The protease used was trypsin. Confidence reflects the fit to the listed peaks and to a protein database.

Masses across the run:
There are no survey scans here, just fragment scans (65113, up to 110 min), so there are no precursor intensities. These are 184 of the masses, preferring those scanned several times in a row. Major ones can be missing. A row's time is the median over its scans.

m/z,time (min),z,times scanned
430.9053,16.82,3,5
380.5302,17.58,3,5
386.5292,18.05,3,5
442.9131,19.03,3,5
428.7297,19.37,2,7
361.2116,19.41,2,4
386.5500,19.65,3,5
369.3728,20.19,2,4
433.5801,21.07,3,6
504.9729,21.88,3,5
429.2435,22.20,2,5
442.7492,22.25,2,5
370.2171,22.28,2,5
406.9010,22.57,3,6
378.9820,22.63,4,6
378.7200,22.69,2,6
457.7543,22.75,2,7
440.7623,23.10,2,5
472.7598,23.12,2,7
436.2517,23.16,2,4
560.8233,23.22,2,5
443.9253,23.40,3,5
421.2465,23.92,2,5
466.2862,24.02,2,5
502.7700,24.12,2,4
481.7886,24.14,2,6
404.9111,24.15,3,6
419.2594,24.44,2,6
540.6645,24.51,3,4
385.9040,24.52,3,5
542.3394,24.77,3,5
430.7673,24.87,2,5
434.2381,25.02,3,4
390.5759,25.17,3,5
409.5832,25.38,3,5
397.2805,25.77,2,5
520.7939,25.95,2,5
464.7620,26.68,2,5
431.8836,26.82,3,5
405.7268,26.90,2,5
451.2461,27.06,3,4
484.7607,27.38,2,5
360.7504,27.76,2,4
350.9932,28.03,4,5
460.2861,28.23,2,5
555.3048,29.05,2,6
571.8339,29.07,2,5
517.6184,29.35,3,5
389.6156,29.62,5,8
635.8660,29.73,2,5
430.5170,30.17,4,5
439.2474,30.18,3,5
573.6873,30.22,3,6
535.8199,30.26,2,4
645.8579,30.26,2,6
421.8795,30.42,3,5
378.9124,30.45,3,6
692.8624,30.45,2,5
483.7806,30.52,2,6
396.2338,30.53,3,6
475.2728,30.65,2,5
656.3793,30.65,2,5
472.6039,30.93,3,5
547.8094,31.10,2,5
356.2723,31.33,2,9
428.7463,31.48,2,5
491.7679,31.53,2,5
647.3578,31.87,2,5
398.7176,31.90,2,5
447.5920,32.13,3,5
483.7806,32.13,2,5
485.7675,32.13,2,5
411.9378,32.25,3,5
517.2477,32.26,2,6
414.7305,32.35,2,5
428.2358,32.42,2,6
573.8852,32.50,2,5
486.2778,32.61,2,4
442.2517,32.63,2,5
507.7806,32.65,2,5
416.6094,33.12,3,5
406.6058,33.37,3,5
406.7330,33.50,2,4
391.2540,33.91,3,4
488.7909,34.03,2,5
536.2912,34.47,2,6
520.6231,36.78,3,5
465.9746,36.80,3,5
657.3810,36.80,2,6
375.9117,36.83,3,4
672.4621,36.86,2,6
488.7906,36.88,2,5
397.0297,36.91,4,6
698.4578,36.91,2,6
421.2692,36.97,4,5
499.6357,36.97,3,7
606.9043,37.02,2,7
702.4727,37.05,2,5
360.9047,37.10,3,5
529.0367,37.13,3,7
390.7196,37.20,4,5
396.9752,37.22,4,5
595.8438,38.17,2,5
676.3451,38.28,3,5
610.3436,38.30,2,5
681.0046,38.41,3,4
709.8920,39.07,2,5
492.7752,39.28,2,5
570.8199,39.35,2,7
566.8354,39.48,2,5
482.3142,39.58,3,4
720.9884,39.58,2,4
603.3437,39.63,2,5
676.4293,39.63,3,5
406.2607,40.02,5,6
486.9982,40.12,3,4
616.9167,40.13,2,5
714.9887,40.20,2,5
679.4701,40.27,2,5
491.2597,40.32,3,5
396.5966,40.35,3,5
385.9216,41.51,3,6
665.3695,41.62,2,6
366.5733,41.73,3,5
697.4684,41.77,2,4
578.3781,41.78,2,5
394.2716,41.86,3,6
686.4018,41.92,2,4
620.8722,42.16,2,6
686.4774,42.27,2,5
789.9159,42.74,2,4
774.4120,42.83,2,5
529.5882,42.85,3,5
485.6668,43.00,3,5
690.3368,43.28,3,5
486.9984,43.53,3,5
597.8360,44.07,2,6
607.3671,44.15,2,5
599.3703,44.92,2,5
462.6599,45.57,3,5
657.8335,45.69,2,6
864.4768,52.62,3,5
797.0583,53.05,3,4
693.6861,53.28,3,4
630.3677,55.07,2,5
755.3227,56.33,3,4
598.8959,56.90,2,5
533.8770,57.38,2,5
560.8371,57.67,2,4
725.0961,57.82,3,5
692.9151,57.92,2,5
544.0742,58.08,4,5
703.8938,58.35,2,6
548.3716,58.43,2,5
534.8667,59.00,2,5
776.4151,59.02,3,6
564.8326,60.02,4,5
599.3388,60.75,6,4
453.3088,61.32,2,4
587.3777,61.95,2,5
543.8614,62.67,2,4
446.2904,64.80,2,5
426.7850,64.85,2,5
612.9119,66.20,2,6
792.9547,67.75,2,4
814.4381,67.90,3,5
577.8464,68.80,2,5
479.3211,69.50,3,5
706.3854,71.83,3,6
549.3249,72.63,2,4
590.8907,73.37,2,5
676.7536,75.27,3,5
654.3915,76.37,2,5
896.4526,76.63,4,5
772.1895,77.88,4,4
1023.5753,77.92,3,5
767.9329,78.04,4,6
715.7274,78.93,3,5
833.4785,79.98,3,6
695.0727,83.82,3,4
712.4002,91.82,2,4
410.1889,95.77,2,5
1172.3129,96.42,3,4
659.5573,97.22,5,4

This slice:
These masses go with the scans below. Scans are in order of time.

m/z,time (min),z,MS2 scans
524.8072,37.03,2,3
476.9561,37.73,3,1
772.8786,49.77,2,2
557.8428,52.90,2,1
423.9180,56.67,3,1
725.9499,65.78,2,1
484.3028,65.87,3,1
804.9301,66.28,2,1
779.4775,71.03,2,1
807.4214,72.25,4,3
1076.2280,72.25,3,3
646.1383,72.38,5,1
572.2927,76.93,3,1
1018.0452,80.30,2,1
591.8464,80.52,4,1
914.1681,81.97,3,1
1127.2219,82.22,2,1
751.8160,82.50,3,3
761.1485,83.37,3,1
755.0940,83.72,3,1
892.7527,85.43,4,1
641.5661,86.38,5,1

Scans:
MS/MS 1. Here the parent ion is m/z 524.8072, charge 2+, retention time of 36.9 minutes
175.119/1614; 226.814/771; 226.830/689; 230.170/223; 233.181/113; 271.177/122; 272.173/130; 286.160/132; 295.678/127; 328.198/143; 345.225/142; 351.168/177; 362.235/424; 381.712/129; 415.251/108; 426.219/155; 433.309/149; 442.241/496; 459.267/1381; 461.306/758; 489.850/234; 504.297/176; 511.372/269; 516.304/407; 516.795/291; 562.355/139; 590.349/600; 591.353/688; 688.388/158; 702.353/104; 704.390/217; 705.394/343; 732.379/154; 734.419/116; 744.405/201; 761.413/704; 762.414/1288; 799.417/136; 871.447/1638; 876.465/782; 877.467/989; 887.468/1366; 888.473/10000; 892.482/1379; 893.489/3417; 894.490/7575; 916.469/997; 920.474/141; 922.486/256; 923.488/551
Potential peptides:
  (tmtpro)-GVENGLR [high, 99%]
Peak annotations: [(175.119, "y1"), (345.225, "y3"), (459.267, "y4"), (362.235, "b1"), (461.306, "b2"), (590.349, "b3"), (704.390, "b4"), (761.413, "b5"), (271.177, "y2-NH3"), (328.198, "y3-NH3"), (442.241, "y4-NH3"), (433.309, "a2"), (562.355, "a3")]

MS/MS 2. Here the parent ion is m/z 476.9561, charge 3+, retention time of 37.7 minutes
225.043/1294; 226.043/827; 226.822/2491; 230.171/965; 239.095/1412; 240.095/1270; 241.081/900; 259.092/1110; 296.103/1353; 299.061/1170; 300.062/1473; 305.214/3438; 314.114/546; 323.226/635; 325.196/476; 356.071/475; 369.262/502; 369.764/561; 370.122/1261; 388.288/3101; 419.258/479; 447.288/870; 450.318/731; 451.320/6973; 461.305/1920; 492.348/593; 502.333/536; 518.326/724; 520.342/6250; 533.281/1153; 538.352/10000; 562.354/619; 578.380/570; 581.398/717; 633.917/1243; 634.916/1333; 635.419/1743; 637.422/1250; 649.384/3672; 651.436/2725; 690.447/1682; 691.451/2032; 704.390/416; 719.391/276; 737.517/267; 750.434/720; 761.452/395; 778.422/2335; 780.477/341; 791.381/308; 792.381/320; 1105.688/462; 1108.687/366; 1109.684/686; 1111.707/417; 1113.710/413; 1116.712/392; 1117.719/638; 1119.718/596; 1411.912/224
Potential peptides:
  SK(tmtpro)EELSK(tmtpro) [fairly high, 95%]
Peak annotations: [(451.320, "y1"), (538.352, "y2"), (651.436, "y3"), (780.477, "y4"), (520.342, "b2"), (649.384, "b3"), (325.196, "b3 2+"), (778.422, "b4"), (502.333, "b2-H2O"), (492.348, "a2"), (750.434, "a4"), (241.081, "int EE-H2O"), (259.092, "int EE"), (562.354, "int K(tmtpro)E"), (305.214, "cleaved tag")]

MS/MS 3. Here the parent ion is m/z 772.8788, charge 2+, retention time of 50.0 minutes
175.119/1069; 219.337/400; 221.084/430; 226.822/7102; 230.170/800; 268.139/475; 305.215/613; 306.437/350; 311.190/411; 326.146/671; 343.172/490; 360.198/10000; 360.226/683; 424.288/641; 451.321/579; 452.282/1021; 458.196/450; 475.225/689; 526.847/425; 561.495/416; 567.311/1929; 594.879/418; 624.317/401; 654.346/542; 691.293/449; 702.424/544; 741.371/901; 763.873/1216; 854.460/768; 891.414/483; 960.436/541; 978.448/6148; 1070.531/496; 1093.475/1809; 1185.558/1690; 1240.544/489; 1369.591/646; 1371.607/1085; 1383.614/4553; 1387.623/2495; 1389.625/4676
Potential peptides:
  (tmtpro)-FN(deam)SSLSEDGQR [high, 99%]
Peak annotations: [(175.119, "y1"), (360.198, "y3"), (475.225, "y4"), (691.293, "y6"), (891.414, "y8"), (978.448, "y9"), (1093.475, "y10"), (452.282, "b1"), (567.311, "b2"), (654.346, "b3"), (741.371, "b4"), (854.460, "b5"), (1070.531, "b7"), (1185.558, "b8"), (343.172, "y3-NH3"), (458.196, "y4-NH3"), (960.436, "y9-H2O"), (424.288, "a1"), (763.873, "prec-H2O 2+"), (305.215, "cleaved tag")]

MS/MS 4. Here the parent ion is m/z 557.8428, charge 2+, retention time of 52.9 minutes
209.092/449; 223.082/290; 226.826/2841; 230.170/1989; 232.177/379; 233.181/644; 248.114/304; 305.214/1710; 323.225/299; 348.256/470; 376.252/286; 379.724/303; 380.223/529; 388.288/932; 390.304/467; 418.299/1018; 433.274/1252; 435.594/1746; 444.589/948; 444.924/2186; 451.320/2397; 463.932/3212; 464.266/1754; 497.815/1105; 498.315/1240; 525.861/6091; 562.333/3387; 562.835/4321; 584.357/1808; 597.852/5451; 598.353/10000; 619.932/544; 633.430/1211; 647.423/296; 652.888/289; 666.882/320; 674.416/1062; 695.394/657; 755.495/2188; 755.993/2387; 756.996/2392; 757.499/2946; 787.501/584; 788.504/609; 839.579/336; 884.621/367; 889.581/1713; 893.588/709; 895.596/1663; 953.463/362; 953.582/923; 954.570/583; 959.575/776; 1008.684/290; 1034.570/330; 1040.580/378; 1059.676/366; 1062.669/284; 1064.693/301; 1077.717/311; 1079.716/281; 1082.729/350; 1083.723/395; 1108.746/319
Potential peptides: not identified

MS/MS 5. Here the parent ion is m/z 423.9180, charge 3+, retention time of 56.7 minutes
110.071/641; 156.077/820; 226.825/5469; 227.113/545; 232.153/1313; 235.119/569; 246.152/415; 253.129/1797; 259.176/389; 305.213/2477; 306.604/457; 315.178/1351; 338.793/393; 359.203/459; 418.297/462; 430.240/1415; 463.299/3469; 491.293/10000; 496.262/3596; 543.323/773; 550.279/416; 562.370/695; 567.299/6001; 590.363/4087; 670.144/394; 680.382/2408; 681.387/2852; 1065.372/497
Potential peptides:
  (tmtpro)-WVLASRPH [high, 99%]
Peak annotations: [(156.077, "y1"), (253.129, "y2"), (496.262, "y4"), (567.299, "y5"), (680.382, "y6"), (491.293, "b1"), (590.363, "b2"), (235.119, "y2-H2O"), (463.299, "a1"), (562.370, "a2"), (315.178, "int ASR"), (110.071, "imm. H"), (305.213, "cleaved tag")]

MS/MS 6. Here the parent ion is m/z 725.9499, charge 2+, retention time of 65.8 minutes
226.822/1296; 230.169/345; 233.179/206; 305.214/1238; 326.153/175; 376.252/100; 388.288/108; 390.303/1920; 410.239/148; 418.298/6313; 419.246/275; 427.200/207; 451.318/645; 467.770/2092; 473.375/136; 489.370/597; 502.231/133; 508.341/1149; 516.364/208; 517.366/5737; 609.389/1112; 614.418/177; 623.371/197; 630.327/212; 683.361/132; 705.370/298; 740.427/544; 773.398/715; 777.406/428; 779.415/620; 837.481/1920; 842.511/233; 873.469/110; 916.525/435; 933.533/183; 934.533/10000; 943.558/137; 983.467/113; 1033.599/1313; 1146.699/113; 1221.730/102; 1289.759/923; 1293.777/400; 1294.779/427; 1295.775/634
Potential peptides:
  (tmtpro)-IVPPMTGK(tmtpro) [high, 99%]
Peak annotations: [(451.318, "y1"), (508.341, "y2"), (609.389, "y3"), (740.427, "y4"), (837.481, "y5"), (419.246, "y5 2+"), (934.533, "y6"), (467.770, "y6 2+"), (1033.599, "y7"), (418.298, "b1"), (517.366, "b2"), (614.418, "b3"), (842.511, "b5"), (943.558, "b6"), (410.239, "y5-H2O 2+"), (916.525, "y6-H2O"), (390.303, "a1"), (489.370, "a2"), (326.153, "int PPM"), (427.200, "int PPMT"), (305.214, "cleaved tag")]

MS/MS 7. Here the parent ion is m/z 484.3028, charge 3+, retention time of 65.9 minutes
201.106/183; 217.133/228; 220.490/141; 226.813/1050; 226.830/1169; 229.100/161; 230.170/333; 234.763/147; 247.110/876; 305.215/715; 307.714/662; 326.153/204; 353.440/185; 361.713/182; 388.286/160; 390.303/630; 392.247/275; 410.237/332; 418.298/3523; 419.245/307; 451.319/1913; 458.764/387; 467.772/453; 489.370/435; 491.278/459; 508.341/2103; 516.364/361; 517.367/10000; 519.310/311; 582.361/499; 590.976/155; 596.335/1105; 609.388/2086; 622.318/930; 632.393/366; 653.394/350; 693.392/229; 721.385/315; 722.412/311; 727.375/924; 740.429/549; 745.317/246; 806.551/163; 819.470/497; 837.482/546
Same neutral mass as scan 6, in a different charge state and at about the same time. The peaks in common include scan 6's b2, y1, y2, y3, y4, y5, y5 2+ and y6 2+.
Potential peptides:
  (tmtpro)-IVPPMTGK(tmtpro) [high, 99%]
Peak annotations: [(451.319, "y1"), (508.341, "y2"), (609.388, "y3"), (740.429, "y4"), (837.482, "y5"), (419.245, "y5 2+"), (467.772, "y6 2+"), (418.298, "b1"), (517.367, "b2"), (722.412, "y4-H2O"), (361.713, "y4-H2O 2+"), (819.470, "y5-H2O"), (410.237, "y5-H2O 2+"), (458.764, "y6-H2O 2+"), (390.303, "a1"), (489.370, "a2"), (201.106, "int PM-CO"), (229.100, "int PM"), (326.153, "int PPM"), (305.215, "cleaved tag")]

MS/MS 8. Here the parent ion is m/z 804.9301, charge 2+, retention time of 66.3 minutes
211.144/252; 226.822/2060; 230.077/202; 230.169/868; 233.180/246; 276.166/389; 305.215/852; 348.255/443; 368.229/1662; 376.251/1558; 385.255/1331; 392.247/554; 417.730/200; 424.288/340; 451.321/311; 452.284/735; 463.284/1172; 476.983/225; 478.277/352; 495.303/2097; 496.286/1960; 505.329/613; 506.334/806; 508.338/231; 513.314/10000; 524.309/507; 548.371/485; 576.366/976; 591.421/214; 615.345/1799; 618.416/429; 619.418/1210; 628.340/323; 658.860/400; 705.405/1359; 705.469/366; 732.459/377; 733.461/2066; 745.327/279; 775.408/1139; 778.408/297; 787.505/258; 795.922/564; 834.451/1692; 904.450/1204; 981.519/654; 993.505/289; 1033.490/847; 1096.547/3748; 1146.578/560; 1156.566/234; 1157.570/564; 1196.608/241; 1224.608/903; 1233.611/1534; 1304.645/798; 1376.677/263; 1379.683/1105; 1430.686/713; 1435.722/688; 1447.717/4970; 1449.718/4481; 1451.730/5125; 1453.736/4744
Potential peptides:
  (tmtpro)-ASIEEFDQPLR [high, 99%]
Peak annotations: [(385.255, "y3"), (513.314, "y4"), (628.340, "y5"), (775.408, "y6"), (904.450, "y7"), (1033.490, "y8"), (1146.578, "y9"), (1233.611, "y10"), (376.251, "b1"), (463.284, "b2"), (576.366, "b3"), (705.405, "b4"), (834.451, "b5"), (981.519, "b6"), (1096.547, "b7"), (1224.608, "b8"), (368.229, "y3-NH3"), (495.303, "y4-H2O"), (496.286, "y4-NH3"), (348.255, "a1"), (548.371, "a3"), (1196.608, "a8"), (795.922, "prec-H2O 2+"), (211.144, "int PL"), (305.215, "cleaved tag")]

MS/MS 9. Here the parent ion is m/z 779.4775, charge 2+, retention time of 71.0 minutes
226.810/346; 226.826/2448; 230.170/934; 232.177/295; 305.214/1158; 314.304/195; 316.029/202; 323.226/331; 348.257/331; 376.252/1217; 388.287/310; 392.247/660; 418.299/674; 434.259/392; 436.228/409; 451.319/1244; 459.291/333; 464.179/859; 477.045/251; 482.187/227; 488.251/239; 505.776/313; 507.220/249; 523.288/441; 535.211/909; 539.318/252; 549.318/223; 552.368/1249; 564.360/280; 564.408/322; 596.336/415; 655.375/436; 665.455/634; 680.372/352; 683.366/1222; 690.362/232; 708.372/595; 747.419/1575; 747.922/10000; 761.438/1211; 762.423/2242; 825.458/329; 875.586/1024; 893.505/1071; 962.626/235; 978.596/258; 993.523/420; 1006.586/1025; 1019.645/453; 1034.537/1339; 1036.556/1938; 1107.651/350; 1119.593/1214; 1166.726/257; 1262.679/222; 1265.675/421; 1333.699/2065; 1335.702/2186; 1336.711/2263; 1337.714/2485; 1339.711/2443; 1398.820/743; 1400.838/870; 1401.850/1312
Potential peptides:
  (tmtpro)-SFGSPLITK(tmtpro) [high, 99%]
Peak annotations: [(451.319, "y1"), (552.368, "y2"), (665.455, "y3"), (875.586, "y5"), (962.626, "y6"), (1019.645, "y7"), (1166.726, "y8"), (392.247, "b1"), (539.318, "b2"), (596.336, "b3"), (683.366, "b4"), (893.505, "b6"), (1006.586, "b7"), (1107.651, "b8"), (762.423, "b5-H2O"), (655.375, "a4"), (978.596, "a7"), (305.214, "cleaved tag")]
Apparently also in the isolation window: (tmtpro)-AM(ox)PNLYIGFGR (2+, m/z 779.92): y4 436.228, b2 523.288, y5 549.318, y7 825.458, y9 1036.556

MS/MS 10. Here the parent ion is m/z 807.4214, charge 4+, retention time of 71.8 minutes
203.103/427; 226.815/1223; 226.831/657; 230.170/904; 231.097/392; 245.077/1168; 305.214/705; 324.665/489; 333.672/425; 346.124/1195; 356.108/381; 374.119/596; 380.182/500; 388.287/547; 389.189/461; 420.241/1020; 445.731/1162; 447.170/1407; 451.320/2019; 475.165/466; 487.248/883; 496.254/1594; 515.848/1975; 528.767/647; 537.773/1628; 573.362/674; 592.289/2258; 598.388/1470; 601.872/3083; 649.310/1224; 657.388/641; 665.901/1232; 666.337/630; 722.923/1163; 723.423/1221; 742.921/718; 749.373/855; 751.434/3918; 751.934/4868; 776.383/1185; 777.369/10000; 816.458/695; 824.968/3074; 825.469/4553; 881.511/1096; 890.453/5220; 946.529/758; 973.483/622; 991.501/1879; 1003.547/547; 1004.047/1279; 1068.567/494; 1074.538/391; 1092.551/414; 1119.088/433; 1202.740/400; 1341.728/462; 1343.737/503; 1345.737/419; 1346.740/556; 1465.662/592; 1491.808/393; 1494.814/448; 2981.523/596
Potential peptides:
  (tmtpro)-N(deam)GDGQITTEDELFGNQGDK(tmtpro)FK(tmtpro) [high, 99%]
Peak annotations: [(451.320, "y1"), (598.388, "y2"), (515.848, "y3 2+"), (573.362, "y4 2+"), (1202.740, "y5"), (601.872, "y5 2+"), (665.901, "y6 2+"), (722.923, "y7 2+"), (751.434, "y8 2+"), (824.968, "y9 2+"), (881.511, "y10 2+"), (1003.547, "y12 2+"), (420.241, "b1"), (592.289, "b3"), (649.310, "b4"), (777.369, "b5"), (890.453, "b6"), (991.501, "b7"), (1092.551, "b8"), (1465.662, "b11"), (657.388, "y6-NH3 2+"), (742.921, "y8-NH3 2+"), (816.458, "y9-NH3 2+"), (973.483, "b7-H2O"), (1074.538, "b8-H2O"), (749.373, "a5"), (203.103, "int TT"), (231.097, "int TE"), (245.077, "int ED"), (346.124, "int TED"), (356.108, "int EDE-H2O"), (374.119, "int EDE"), (447.170, "int TTED"), (475.165, "int TEDE"), (305.214, "cleaved tag"), (723.423, "y7 2+ 13C"), (751.934, "y8 2+ 13C"), (825.469, "y9 2+ 13C"), (1004.047, "y12 2+ 13C")]

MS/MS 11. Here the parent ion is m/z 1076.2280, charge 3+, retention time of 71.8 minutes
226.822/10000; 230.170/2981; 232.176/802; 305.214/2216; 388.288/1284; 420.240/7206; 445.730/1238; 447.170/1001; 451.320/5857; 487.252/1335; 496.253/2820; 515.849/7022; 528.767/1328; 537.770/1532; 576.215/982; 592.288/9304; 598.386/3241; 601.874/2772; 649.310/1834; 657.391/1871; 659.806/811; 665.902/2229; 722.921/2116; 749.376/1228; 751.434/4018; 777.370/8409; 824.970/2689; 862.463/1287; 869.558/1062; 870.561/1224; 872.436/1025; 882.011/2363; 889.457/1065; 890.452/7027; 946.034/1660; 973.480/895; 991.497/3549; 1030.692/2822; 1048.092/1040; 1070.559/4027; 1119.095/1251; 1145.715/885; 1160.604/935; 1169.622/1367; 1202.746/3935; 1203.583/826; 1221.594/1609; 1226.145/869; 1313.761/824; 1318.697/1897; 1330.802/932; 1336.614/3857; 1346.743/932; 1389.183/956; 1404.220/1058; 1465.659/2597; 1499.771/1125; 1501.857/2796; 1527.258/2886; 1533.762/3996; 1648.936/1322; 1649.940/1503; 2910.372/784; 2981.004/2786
The same neutral mass as scan 10, in a different charge state and at about the same time. The peaks in common include scan 10's y2, y3 2+, y5, y5 2+, y6 2+, y7 2+, y8 2+ and y9 2+.
Potential peptides:
  (tmtpro)-N(deam)GDGQITTEDELFGNQGDK(tmtpro)FK(tmtpro) [high, 99%]
Peak annotations: [(451.320, "y1"), (598.386, "y2"), (1030.692, "y3"), (515.849, "y3 2+"), (1145.715, "y4"), (1202.746, "y5"), (601.874, "y5 2+"), (1330.802, "y6"), (665.902, "y6 2+"), (722.921, "y7 2+"), (1501.857, "y8"), (751.434, "y8 2+"), (1648.936, "y9"), (824.970, "y9 2+"), (946.034, "y11 2+"), (1404.220, "y20 2+"), (420.240, "b1"), (592.288, "b3"), (649.310, "b4"), (777.370, "b5"), (890.452, "b6"), (991.497, "b7"), (1221.594, "b9"), (1336.614, "b10"), (1465.659, "b11"), (1313.761, "y6-NH3"), (657.391, "y6-NH3 2+"), (1160.604, "y15-NH3 2+"), (872.436, "b6-H2O"), (973.480, "b7-H2O"), (1203.583, "b9-H2O"), (749.376, "a5"), (862.463, "a6"), (1070.559, "prec-NH3 3+"), (447.170, "int TTED"), (305.214, "cleaved tag"), (1649.940, "y9 13C")]

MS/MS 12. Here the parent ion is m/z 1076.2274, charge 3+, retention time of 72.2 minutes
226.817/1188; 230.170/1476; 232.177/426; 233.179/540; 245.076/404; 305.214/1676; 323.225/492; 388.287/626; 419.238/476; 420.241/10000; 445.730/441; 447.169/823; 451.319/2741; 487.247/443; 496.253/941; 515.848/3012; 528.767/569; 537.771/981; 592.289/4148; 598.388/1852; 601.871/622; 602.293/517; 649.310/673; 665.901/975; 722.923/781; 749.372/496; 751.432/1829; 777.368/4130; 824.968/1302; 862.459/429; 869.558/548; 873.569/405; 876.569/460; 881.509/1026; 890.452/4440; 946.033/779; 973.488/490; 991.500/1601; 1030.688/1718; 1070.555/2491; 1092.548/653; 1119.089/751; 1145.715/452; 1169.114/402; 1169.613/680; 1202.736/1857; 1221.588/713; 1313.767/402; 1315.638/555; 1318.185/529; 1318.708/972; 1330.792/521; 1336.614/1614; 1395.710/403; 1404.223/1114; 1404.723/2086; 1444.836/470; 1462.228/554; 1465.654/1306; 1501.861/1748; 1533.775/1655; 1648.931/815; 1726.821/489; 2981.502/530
The same precursor as scan 11 and at about the same time. Shared peaks include that scan's y6 2+, y7 2+, y8, y8 2+, y9, y9 2+, y11 2+ and y20 2+.
Potential peptides:
  (tmtpro)-N(deam)GDGQITTEDELFGNQGDK(tmtpro)FK(tmtpro) [high, 99%]
Peak annotations: [(451.319, "y1"), (598.388, "y2"), (1030.688, "y3"), (515.848, "y3 2+"), (1145.715, "y4"), (1202.736, "y5"), (601.871, "y5 2+"), (1330.792, "y6"), (665.901, "y6 2+"), (1444.836, "y7"), (722.923, "y7 2+"), (1501.861, "y8"), (751.432, "y8 2+"), (1648.931, "y9"), (824.968, "y9 2+"), (881.509, "y10 2+"), (946.033, "y11 2+"), (1169.114, "y15 2+"), (1318.185, "y18 2+"), (1404.223, "y20 2+"), (420.241, "b1"), (592.289, "b3"), (649.310, "b4"), (777.368, "b5"), (890.452, "b6"), (991.500, "b7"), (1092.548, "b8"), (1221.588, "b9"), (1336.614, "b10"), (1465.654, "b11"), (1313.767, "y6-NH3"), (1395.710, "y20-NH3 2+"), (973.488, "b7-H2O"), (749.372, "a5"), (862.459, "a6"), (1070.555, "prec-NH3 3+"), (245.076, "int ED"), (447.169, "int TTED"), (305.214, "cleaved tag"), (1169.613, "y15 2+ 13C"), (1404.723, "y20 2+ 13C")]

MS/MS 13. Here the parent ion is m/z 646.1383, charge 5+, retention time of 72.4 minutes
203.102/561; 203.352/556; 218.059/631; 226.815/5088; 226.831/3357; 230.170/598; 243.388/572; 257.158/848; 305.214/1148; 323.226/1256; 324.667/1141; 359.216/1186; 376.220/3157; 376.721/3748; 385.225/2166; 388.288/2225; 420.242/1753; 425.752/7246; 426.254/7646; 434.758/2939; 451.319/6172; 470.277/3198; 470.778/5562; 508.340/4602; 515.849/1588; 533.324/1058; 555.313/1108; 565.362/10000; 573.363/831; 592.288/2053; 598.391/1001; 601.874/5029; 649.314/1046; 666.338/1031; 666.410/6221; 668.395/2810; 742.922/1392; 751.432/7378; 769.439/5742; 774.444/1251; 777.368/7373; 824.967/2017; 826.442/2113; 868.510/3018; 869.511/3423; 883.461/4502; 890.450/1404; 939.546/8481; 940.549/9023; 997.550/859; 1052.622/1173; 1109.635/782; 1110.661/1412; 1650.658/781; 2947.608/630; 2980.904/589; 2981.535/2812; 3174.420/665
The same neutral mass as scan 10, at another charge. The peaks in common include scan 10's b6, y1, y2, y3 2+, y4 2+, y5 2+, y8 2+ and y9 2+.
Potential peptides:
  (tmtpro)-N(deam)GDGQITTEDELFGNQGDK(tmtpro)FK(tmtpro) [high, 99%]
Peak annotations: [(451.319, "y1"), (598.391, "y2"), (515.849, "y3 2+"), (573.363, "y4 2+"), (601.874, "y5 2+"), (751.432, "y8 2+"), (824.967, "y9 2+"), (420.242, "b1"), (592.288, "b3"), (649.314, "b4"), (777.368, "b5"), (890.450, "b6"), (742.922, "y8-NH3 2+"), (305.214, "cleaved tag")]

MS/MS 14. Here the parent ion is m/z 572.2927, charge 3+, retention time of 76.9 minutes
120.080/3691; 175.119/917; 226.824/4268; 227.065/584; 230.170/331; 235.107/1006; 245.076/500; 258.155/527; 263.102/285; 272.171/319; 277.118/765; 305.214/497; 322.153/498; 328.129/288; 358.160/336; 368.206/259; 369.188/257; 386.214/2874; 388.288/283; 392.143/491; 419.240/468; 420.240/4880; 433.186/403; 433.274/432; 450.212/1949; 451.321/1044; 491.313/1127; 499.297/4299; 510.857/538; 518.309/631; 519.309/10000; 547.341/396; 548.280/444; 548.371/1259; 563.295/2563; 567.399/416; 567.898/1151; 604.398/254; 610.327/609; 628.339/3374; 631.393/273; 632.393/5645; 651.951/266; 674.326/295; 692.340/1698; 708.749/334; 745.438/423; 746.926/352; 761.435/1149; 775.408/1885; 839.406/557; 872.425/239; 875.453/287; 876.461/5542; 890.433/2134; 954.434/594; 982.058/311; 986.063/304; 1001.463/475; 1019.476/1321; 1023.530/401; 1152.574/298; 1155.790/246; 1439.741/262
Potential peptides:
  (tmtpro)-DVLEDFEIQM(ox)R [high, 99%]
Peak annotations: [(175.119, "y1"), (322.153, "y2"), (450.212, "y3"), (563.295, "y4"), (692.340, "y5"), (839.406, "y6"), (954.434, "y7"), (420.240, "b1"), (519.309, "b2"), (632.393, "b3"), (761.435, "b4"), (876.461, "b5"), (1023.530, "b6"), (1152.574, "b7"), (258.155, "y2-CH4SO"), (386.214, "y3-CH4SO"), (433.186, "y3-NH3"), (499.297, "y4-CH4SO"), (628.339, "y5-CH4SO"), (674.326, "y5-H2O"), (775.408, "y6-CH4SO"), (890.433, "y7-CH4SO"), (1019.476, "y8-CH4SO"), (491.313, "a2"), (604.398, "a3"), (227.065, "int ED-H2O"), (235.107, "int DF-CO"), (245.076, "int ED"), (263.102, "int DF"), (277.118, "int FE"), (358.160, "int LED"), (392.143, "int EDF"), (120.080, "imm. F"), (305.214, "cleaved tag")]

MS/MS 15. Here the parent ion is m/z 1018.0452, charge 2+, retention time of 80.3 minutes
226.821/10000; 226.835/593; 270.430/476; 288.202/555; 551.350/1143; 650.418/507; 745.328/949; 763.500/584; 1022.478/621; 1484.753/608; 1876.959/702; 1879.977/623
Potential peptides:
  (tmtpro)-FVVLYSPSYGQVSER [fairly high, 90%]
Peak annotations: [(1022.478, "y9"), (551.350, "b2"), (650.418, "b3"), (763.500, "b4")]

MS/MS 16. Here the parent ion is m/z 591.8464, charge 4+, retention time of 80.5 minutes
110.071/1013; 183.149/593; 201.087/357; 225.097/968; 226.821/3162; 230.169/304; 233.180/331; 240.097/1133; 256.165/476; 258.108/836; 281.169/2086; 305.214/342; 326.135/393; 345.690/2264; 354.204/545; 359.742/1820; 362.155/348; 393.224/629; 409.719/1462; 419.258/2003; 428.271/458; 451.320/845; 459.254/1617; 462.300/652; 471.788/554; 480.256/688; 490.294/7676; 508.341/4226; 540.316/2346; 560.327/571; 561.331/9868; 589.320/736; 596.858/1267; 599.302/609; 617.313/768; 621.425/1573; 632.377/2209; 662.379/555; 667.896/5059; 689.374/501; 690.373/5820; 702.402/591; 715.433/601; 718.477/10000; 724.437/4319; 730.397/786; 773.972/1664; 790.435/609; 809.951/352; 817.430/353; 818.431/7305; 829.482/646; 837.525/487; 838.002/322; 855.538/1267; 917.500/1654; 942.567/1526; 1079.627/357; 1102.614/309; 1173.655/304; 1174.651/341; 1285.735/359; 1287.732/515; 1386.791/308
Potential peptides:
  (tmtpro)-NAAEQVLAALHSHPLGK(tmtpro) [high, 99%]
Peak annotations: [(451.320, "y1"), (508.341, "y2"), (621.425, "y3"), (718.477, "y4"), (359.742, "y4 2+"), (855.538, "y5"), (428.271, "y5 2+"), (942.567, "y6"), (471.788, "y6 2+"), (1079.627, "y7"), (540.316, "y7 2+"), (596.858, "y8 2+"), (632.377, "y9 2+"), (667.896, "y10 2+"), (724.437, "y11 2+"), (773.972, "y12 2+"), (838.002, "y13 2+"), (419.258, "b1"), (490.294, "b2"), (561.331, "b3"), (690.373, "b4"), (818.431, "b5"), (917.500, "b6"), (1285.735, "b10"), (715.433, "y11-H2O 2+"), (829.482, "y13-NH3 2+"), (462.300, "a2"), (662.379, "a4"), (790.435, "a5"), (201.087, "int AE"), (225.097, "int HS"), (240.097, "int EQ-H2O"), (256.165, "int LAA"), (258.108, "int EQ"), (362.155, "int HSH"), (393.224, "int AALH"), (110.071, "imm. H"), (305.214, "cleaved tag")]

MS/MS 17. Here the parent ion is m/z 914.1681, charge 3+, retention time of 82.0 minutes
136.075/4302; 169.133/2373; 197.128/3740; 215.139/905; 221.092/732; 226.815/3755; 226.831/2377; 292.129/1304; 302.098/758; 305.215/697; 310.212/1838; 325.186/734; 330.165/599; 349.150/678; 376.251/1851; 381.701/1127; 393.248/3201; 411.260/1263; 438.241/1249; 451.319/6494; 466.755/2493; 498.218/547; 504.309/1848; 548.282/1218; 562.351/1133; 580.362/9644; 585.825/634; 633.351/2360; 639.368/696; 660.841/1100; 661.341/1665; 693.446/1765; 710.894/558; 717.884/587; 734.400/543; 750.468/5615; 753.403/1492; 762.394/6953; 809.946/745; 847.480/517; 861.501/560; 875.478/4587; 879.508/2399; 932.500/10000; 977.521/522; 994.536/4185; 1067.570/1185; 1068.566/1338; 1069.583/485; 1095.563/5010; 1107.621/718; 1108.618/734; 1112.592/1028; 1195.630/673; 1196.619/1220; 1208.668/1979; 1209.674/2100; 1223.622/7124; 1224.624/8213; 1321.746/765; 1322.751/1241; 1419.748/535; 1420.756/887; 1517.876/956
Potential peptides:
  (tmtpro)-AQEELGYQPVITLDEGIEK(tmtpro) [high, 99%]
Peak annotations: [(451.319, "y1"), (580.362, "y2"), (693.446, "y3"), (750.468, "y4"), (879.508, "y5"), (994.536, "y6"), (1107.621, "y7"), (1208.668, "y8"), (1321.746, "y9"), (1517.876, "y11"), (376.251, "b1"), (504.309, "b2"), (633.351, "b3"), (762.394, "b4"), (875.478, "b5"), (932.500, "b6"), (1095.563, "b7"), (1223.622, "b8"), (1419.748, "b10"), (562.351, "y2-H2O"), (861.501, "y5-H2O"), (734.400, "a4"), (847.480, "a5"), (1067.570, "a7"), (1195.630, "a8"), (169.133, "int PV-CO"), (197.128, "int PV"), (215.139, "int IT"), (221.092, "int GY"), (292.129, "int YQ"), (302.098, "int DEG"), (310.212, "int PVI"), (325.186, "int QPV"), (330.165, "int TLD"), (349.150, "int GYQ"), (411.260, "int PVIT"), (639.368, "int PVITLD"), (136.075, "imm. Y"), (305.215, "cleaved tag"), (1068.566, "a7 13C"), (1108.618, "y7 13C"), (1209.674, "y8 13C"), (1224.624, "b8 13C"), (1420.756, "b10 13C")]

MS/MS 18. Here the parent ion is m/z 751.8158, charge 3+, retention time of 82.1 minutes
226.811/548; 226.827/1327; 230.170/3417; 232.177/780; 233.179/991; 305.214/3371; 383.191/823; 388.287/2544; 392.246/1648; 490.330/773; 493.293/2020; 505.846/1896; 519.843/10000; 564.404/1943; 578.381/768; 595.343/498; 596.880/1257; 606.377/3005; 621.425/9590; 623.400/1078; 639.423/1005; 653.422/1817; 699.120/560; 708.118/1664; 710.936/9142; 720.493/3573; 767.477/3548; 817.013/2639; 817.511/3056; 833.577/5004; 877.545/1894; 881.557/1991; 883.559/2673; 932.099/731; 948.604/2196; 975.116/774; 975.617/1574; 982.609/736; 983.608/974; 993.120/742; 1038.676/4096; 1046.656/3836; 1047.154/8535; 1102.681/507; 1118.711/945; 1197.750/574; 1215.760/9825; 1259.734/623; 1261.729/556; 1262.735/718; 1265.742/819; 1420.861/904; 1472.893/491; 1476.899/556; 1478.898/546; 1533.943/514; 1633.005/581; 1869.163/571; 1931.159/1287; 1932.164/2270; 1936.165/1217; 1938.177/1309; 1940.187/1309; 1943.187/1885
Potential peptides:
  (tmtpro)-STLK(tmtpro)PGLDLVGK(tmtpro)I [high, 99%]
Peak annotations: [(564.404, "y2"), (621.425, "y3"), (720.493, "y4"), (833.577, "y5"), (948.604, "y6"), (1118.711, "y8"), (1215.760, "y9"), (392.246, "b1"), (493.293, "b2"), (606.377, "b3"), (1038.676, "b4"), (519.843, "b4 2+"), (596.880, "b6 2+"), (653.422, "b7 2+"), (1420.861, "b8"), (710.936, "b8 2+"), (1533.943, "b9"), (767.477, "b9 2+"), (1633.005, "b10"), (817.013, "b10 2+"), (1197.750, "y9-H2O"), (578.381, "a3"), (383.191, "int PGLD"), (490.330, "int GK(tmtpro)"), (595.343, "int PGLDLV"), (305.214, "cleaved tag"), (817.511, "b10 2+ 13C")]

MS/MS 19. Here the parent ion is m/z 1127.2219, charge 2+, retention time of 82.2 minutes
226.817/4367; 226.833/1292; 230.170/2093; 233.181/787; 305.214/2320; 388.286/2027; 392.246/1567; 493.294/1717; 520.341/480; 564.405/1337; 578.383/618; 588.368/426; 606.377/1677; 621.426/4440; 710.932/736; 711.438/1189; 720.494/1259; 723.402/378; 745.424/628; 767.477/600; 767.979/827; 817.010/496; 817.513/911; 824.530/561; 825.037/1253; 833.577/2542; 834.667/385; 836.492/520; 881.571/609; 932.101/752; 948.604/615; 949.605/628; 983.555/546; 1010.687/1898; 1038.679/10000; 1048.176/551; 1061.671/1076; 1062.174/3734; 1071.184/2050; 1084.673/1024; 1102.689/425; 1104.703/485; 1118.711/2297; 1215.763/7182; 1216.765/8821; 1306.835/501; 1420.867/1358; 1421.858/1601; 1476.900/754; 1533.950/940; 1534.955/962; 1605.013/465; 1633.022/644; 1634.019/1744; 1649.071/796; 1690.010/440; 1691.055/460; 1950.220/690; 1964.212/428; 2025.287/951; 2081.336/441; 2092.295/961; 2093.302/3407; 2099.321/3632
Same neutral mass as scan 18, at another charge and at about the same time. Recurring here: that scan's b10 2+, y2, y3, y4, y5, y6, y8 and y9.
Potential peptides:
  (tmtpro)-STLK(tmtpro)PGLDLVGK(tmtpro)I [high, 99%]
Peak annotations: [(564.405, "y2"), (621.426, "y3"), (720.494, "y4"), (833.577, "y5"), (948.604, "y6"), (1118.711, "y8"), (1215.763, "y9"), (824.530, "y10 2+"), (392.246, "b1"), (493.294, "b2"), (606.377, "b3"), (1038.679, "b4"), (1420.867, "b8"), (710.932, "b8 2+"), (1533.950, "b9"), (767.477, "b9 2+"), (1633.022, "b10"), (817.010, "b10 2+"), (588.368, "b3-H2O"), (578.383, "a3"), (1010.687, "a4"), (1605.013, "a10"), (305.214, "cleaved tag"), (711.438, "b8 2+ 13C"), (767.979, "b9 2+ 13C"), (817.513, "b10 2+ 13C"), (949.605, "y6 13C"), (1216.765, "y9 13C"), (1534.955, "b9 13C")]

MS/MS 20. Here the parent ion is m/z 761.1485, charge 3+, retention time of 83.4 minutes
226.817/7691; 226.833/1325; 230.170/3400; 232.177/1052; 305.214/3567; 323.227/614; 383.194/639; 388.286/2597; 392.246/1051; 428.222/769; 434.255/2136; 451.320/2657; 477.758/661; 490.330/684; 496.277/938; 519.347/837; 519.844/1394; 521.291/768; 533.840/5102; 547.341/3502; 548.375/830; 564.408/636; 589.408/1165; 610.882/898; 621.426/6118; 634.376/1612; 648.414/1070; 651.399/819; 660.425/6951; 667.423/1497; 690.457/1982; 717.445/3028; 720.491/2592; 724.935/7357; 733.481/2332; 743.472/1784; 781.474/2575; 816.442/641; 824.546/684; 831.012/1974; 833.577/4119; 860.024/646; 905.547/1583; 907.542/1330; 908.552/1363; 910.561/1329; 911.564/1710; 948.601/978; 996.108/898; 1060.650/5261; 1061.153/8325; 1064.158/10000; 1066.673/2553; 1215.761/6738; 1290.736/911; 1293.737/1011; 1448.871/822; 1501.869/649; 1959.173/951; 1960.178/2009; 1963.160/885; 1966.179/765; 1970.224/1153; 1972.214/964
Against scan 19, the neutral mass is about 27.99 Da heavier. Recurring here: that scan's b1, y2, y3, y4, y5, y6, y9 and y10 2+. Moved by the same mass, divided by the ion's charge: that scan's b2 to 521.291, b3 to 634.376, b4 to 1066.673, b8 to 1448.871, b8 2+ to 724.935.
Potential peptides:
  (tmtpro)-ST(fo)LK(tmtpro)PGLDLVGK(tmtpro)I [medium, 80%]
  (tmtpro)-S(fo)TLK(tmtpro)PGLDLVGK(tmtpro)I [very low, 5%]
The fragments leave the site open.
Peak annotations, assuming the first: [(564.408, "y2"), (621.426, "y3"), (720.491, "y4"), (833.577, "y5"), (948.601, "y6"), (1215.761, "y9"), (824.546, "y10 2+"), (392.246, "b1"), (521.291, "b2"), (634.376, "b3"), (1066.673, "b4"), (533.840, "b4 2+"), (610.882, "b6 2+"), (667.423, "b7 2+"), (1448.871, "b8"), (724.935, "b8 2+"), (781.474, "b9 2+"), (831.012, "b10 2+"), (383.194, "int PGLD"), (496.277, "int PGLDL"), (305.214, "cleaved tag")]

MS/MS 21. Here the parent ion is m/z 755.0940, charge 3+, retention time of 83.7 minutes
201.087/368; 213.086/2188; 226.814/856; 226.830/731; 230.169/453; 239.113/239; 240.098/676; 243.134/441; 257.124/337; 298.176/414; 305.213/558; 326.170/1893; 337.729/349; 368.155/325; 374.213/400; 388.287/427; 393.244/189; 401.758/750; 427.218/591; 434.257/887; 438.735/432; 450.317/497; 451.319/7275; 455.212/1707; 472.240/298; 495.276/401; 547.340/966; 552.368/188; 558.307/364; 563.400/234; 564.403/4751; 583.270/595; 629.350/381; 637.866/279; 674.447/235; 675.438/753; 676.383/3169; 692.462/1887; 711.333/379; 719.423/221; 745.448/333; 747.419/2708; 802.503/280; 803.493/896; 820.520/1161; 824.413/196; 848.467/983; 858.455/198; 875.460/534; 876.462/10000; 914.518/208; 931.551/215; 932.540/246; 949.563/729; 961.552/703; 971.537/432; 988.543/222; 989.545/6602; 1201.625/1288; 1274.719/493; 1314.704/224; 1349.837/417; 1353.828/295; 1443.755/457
Potential peptides:
  (tmtpro)-ELEAELPDLEQQLK(tmtpro) [high, 99%]
Peak annotations: [(451.319, "y1"), (564.403, "y2"), (692.462, "y3"), (820.520, "y4"), (949.563, "y5"), (1274.719, "y8"), (637.866, "y8 2+"), (434.257, "b1"), (547.340, "b2"), (676.383, "b3"), (747.419, "b4"), (876.462, "b5"), (989.545, "b6"), (1201.625, "b8"), (1314.704, "b9"), (1443.755, "b10"), (674.447, "y3-H2O"), (675.438, "y3-NH3"), (803.493, "y4-NH3"), (931.551, "y5-H2O"), (932.540, "y5-NH3"), (629.350, "y8-NH3 2+"), (858.455, "b5-H2O"), (971.537, "b6-H2O"), (719.423, "a4"), (848.467, "a5"), (961.552, "a6"), (201.087, "int EA"), (213.086, "int PD"), (243.134, "int LE"), (257.124, "int QQ"), (326.170, "int LPD"), (455.212, "int ELPD"), (583.270, "int PDLEQ"), (711.333, "int PDLEQQ"), (305.213, "cleaved tag")]

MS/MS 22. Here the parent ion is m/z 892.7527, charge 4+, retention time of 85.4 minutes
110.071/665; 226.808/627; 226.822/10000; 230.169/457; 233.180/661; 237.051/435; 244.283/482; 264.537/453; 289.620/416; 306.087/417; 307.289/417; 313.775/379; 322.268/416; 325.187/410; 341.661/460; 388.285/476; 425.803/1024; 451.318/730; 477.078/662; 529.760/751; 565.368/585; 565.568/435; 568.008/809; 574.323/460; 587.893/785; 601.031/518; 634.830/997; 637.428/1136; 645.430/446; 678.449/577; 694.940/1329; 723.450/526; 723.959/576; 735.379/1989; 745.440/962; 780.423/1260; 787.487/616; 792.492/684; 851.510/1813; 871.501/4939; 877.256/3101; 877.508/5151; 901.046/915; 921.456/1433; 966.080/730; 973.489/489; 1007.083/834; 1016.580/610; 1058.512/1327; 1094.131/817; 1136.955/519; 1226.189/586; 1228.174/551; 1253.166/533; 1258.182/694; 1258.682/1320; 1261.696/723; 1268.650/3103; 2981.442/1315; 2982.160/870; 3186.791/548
Potential peptides:
  (tmtpro)-LK(tmtpro)PLNVN(deam)GQQVETVGIPIHWGFEGVAR [high, 98%]
Peak annotations: [(735.379, "y7"), (921.456, "y8"), (1058.512, "y9"), (529.760, "y9 2+"), (1268.650, "y11"), (634.830, "y11 2+"), (425.803, "b2 2+"), (587.893, "b5 2+"), (637.428, "b6 2+"), (694.940, "b7 2+"), (723.450, "b8 2+"), (787.487, "b9 2+"), (851.510, "b10 2+"), (901.046, "b11 2+"), (1094.131, "b15 2+"), (1007.083, "b13-H2O 2+"), (325.187, "int PLN"), (110.071, "imm. H")]

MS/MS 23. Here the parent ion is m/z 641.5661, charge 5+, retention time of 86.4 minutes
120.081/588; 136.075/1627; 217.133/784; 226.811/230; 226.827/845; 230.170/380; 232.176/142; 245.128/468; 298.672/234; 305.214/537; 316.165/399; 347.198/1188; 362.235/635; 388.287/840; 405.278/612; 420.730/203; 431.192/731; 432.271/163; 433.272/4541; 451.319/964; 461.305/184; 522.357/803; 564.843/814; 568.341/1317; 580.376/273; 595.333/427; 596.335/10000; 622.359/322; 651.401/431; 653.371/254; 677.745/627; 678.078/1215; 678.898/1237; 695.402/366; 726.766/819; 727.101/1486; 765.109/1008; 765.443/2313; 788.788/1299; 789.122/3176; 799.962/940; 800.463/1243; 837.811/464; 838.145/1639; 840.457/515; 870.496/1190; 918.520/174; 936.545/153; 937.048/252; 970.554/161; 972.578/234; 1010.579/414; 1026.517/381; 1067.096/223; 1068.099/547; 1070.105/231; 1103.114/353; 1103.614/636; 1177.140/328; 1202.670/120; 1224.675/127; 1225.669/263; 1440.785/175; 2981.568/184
Potential peptides:
  (tmtpro)-GAYPFADFK(tmtpro)EIIDRHLAEAK(tmtpro) [high, 99%]
Peak annotations: [(451.319, "y1"), (522.357, "y2"), (651.401, "y3"), (972.578, "y6"), (564.843, "y7 2+"), (622.359, "y8 2+"), (678.898, "y9 2+"), (799.962, "y11 2+"), (677.745, "y12 3+"), (726.766, "y13 3+"), (765.109, "y14 3+"), (788.788, "y15 3+"), (837.811, "y16 3+"), (362.235, "b1"), (433.272, "b2"), (596.335, "b3"), (840.457, "b5"), (1026.517, "b7"), (405.278, "a2"), (568.341, "a3"), (217.133, "int PF-CO"), (245.128, "int PF"), (316.165, "int PFA"), (431.192, "int PFAD"), (580.376, "int FK(tmtpro)"), (695.402, "int DFK(tmtpro)"), (120.081, "imm. F"), (136.075, "imm. Y"), (305.214, "cleaved tag"), (678.078, "y12 3+ 13C"), (727.101, "y13 3+ 13C"), (765.443, "y14 3+ 13C"), (789.122, "y15 3+ 13C"), (800.463, "y11 2+ 13C")]

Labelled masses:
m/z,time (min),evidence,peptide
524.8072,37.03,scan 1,(tmtpro)-GVENGLR
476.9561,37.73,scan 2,SK(tmtpro)EELSK(tmtpro)
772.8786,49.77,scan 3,(tmtpro)-FN(deam)SSLSEDGQR
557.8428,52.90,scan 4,unknown
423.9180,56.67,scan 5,(tmtpro)-WVLASRPH
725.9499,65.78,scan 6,(tmtpro)-IVPPMTGK(tmtpro)
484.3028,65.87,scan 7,(tmtpro)-IVPPMTGK(tmtpro)
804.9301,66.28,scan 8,(tmtpro)-ASIEEFDQPLR
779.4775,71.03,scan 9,(tmtpro)-SFGSPLITK(tmtpro)
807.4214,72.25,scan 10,(tmtpro)-N(deam)GDGQITTEDELFGNQGDK(tmtpro)FK(tmtpro)
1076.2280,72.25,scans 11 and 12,(tmtpro)-N(deam)GDGQITTEDELFGNQGDK(tmtpro)FK(tmtpro)
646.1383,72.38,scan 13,(tmtpro)-N(deam)GDGQITTEDELFGNQGDK(tmtpro)FK(tmtpro)
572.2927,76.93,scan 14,(tmtpro)-DVLEDFEIQM(ox)R
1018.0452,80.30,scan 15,(tmtpro)-FVVLYSPSYGQVSER
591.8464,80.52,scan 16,(tmtpro)-NAAEQVLAALHSHPLGK(tmtpro)
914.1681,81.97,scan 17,(tmtpro)-AQEELGYQPVITLDEGIEK(tmtpro)
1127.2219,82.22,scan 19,(tmtpro)-STLK(tmtpro)PGLDLVGK(tmtpro)I
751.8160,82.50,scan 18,(tmtpro)-STLK(tmtpro)PGLDLVGK(tmtpro)I
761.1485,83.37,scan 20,(tmtpro)-ST(fo)LK(tmtpro)PGLDLVGK(tmtpro)I (site uncertain)
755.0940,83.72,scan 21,(tmtpro)-ELEAELPDLEQQLK(tmtpro)
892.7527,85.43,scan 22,(tmtpro)-LK(tmtpro)PLNVN(deam)GQQVETVGIPIHWGFEGVAR
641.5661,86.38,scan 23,(tmtpro)-GAYPFADFK(tmtpro)EIIDRHLAEAK(tmtpro)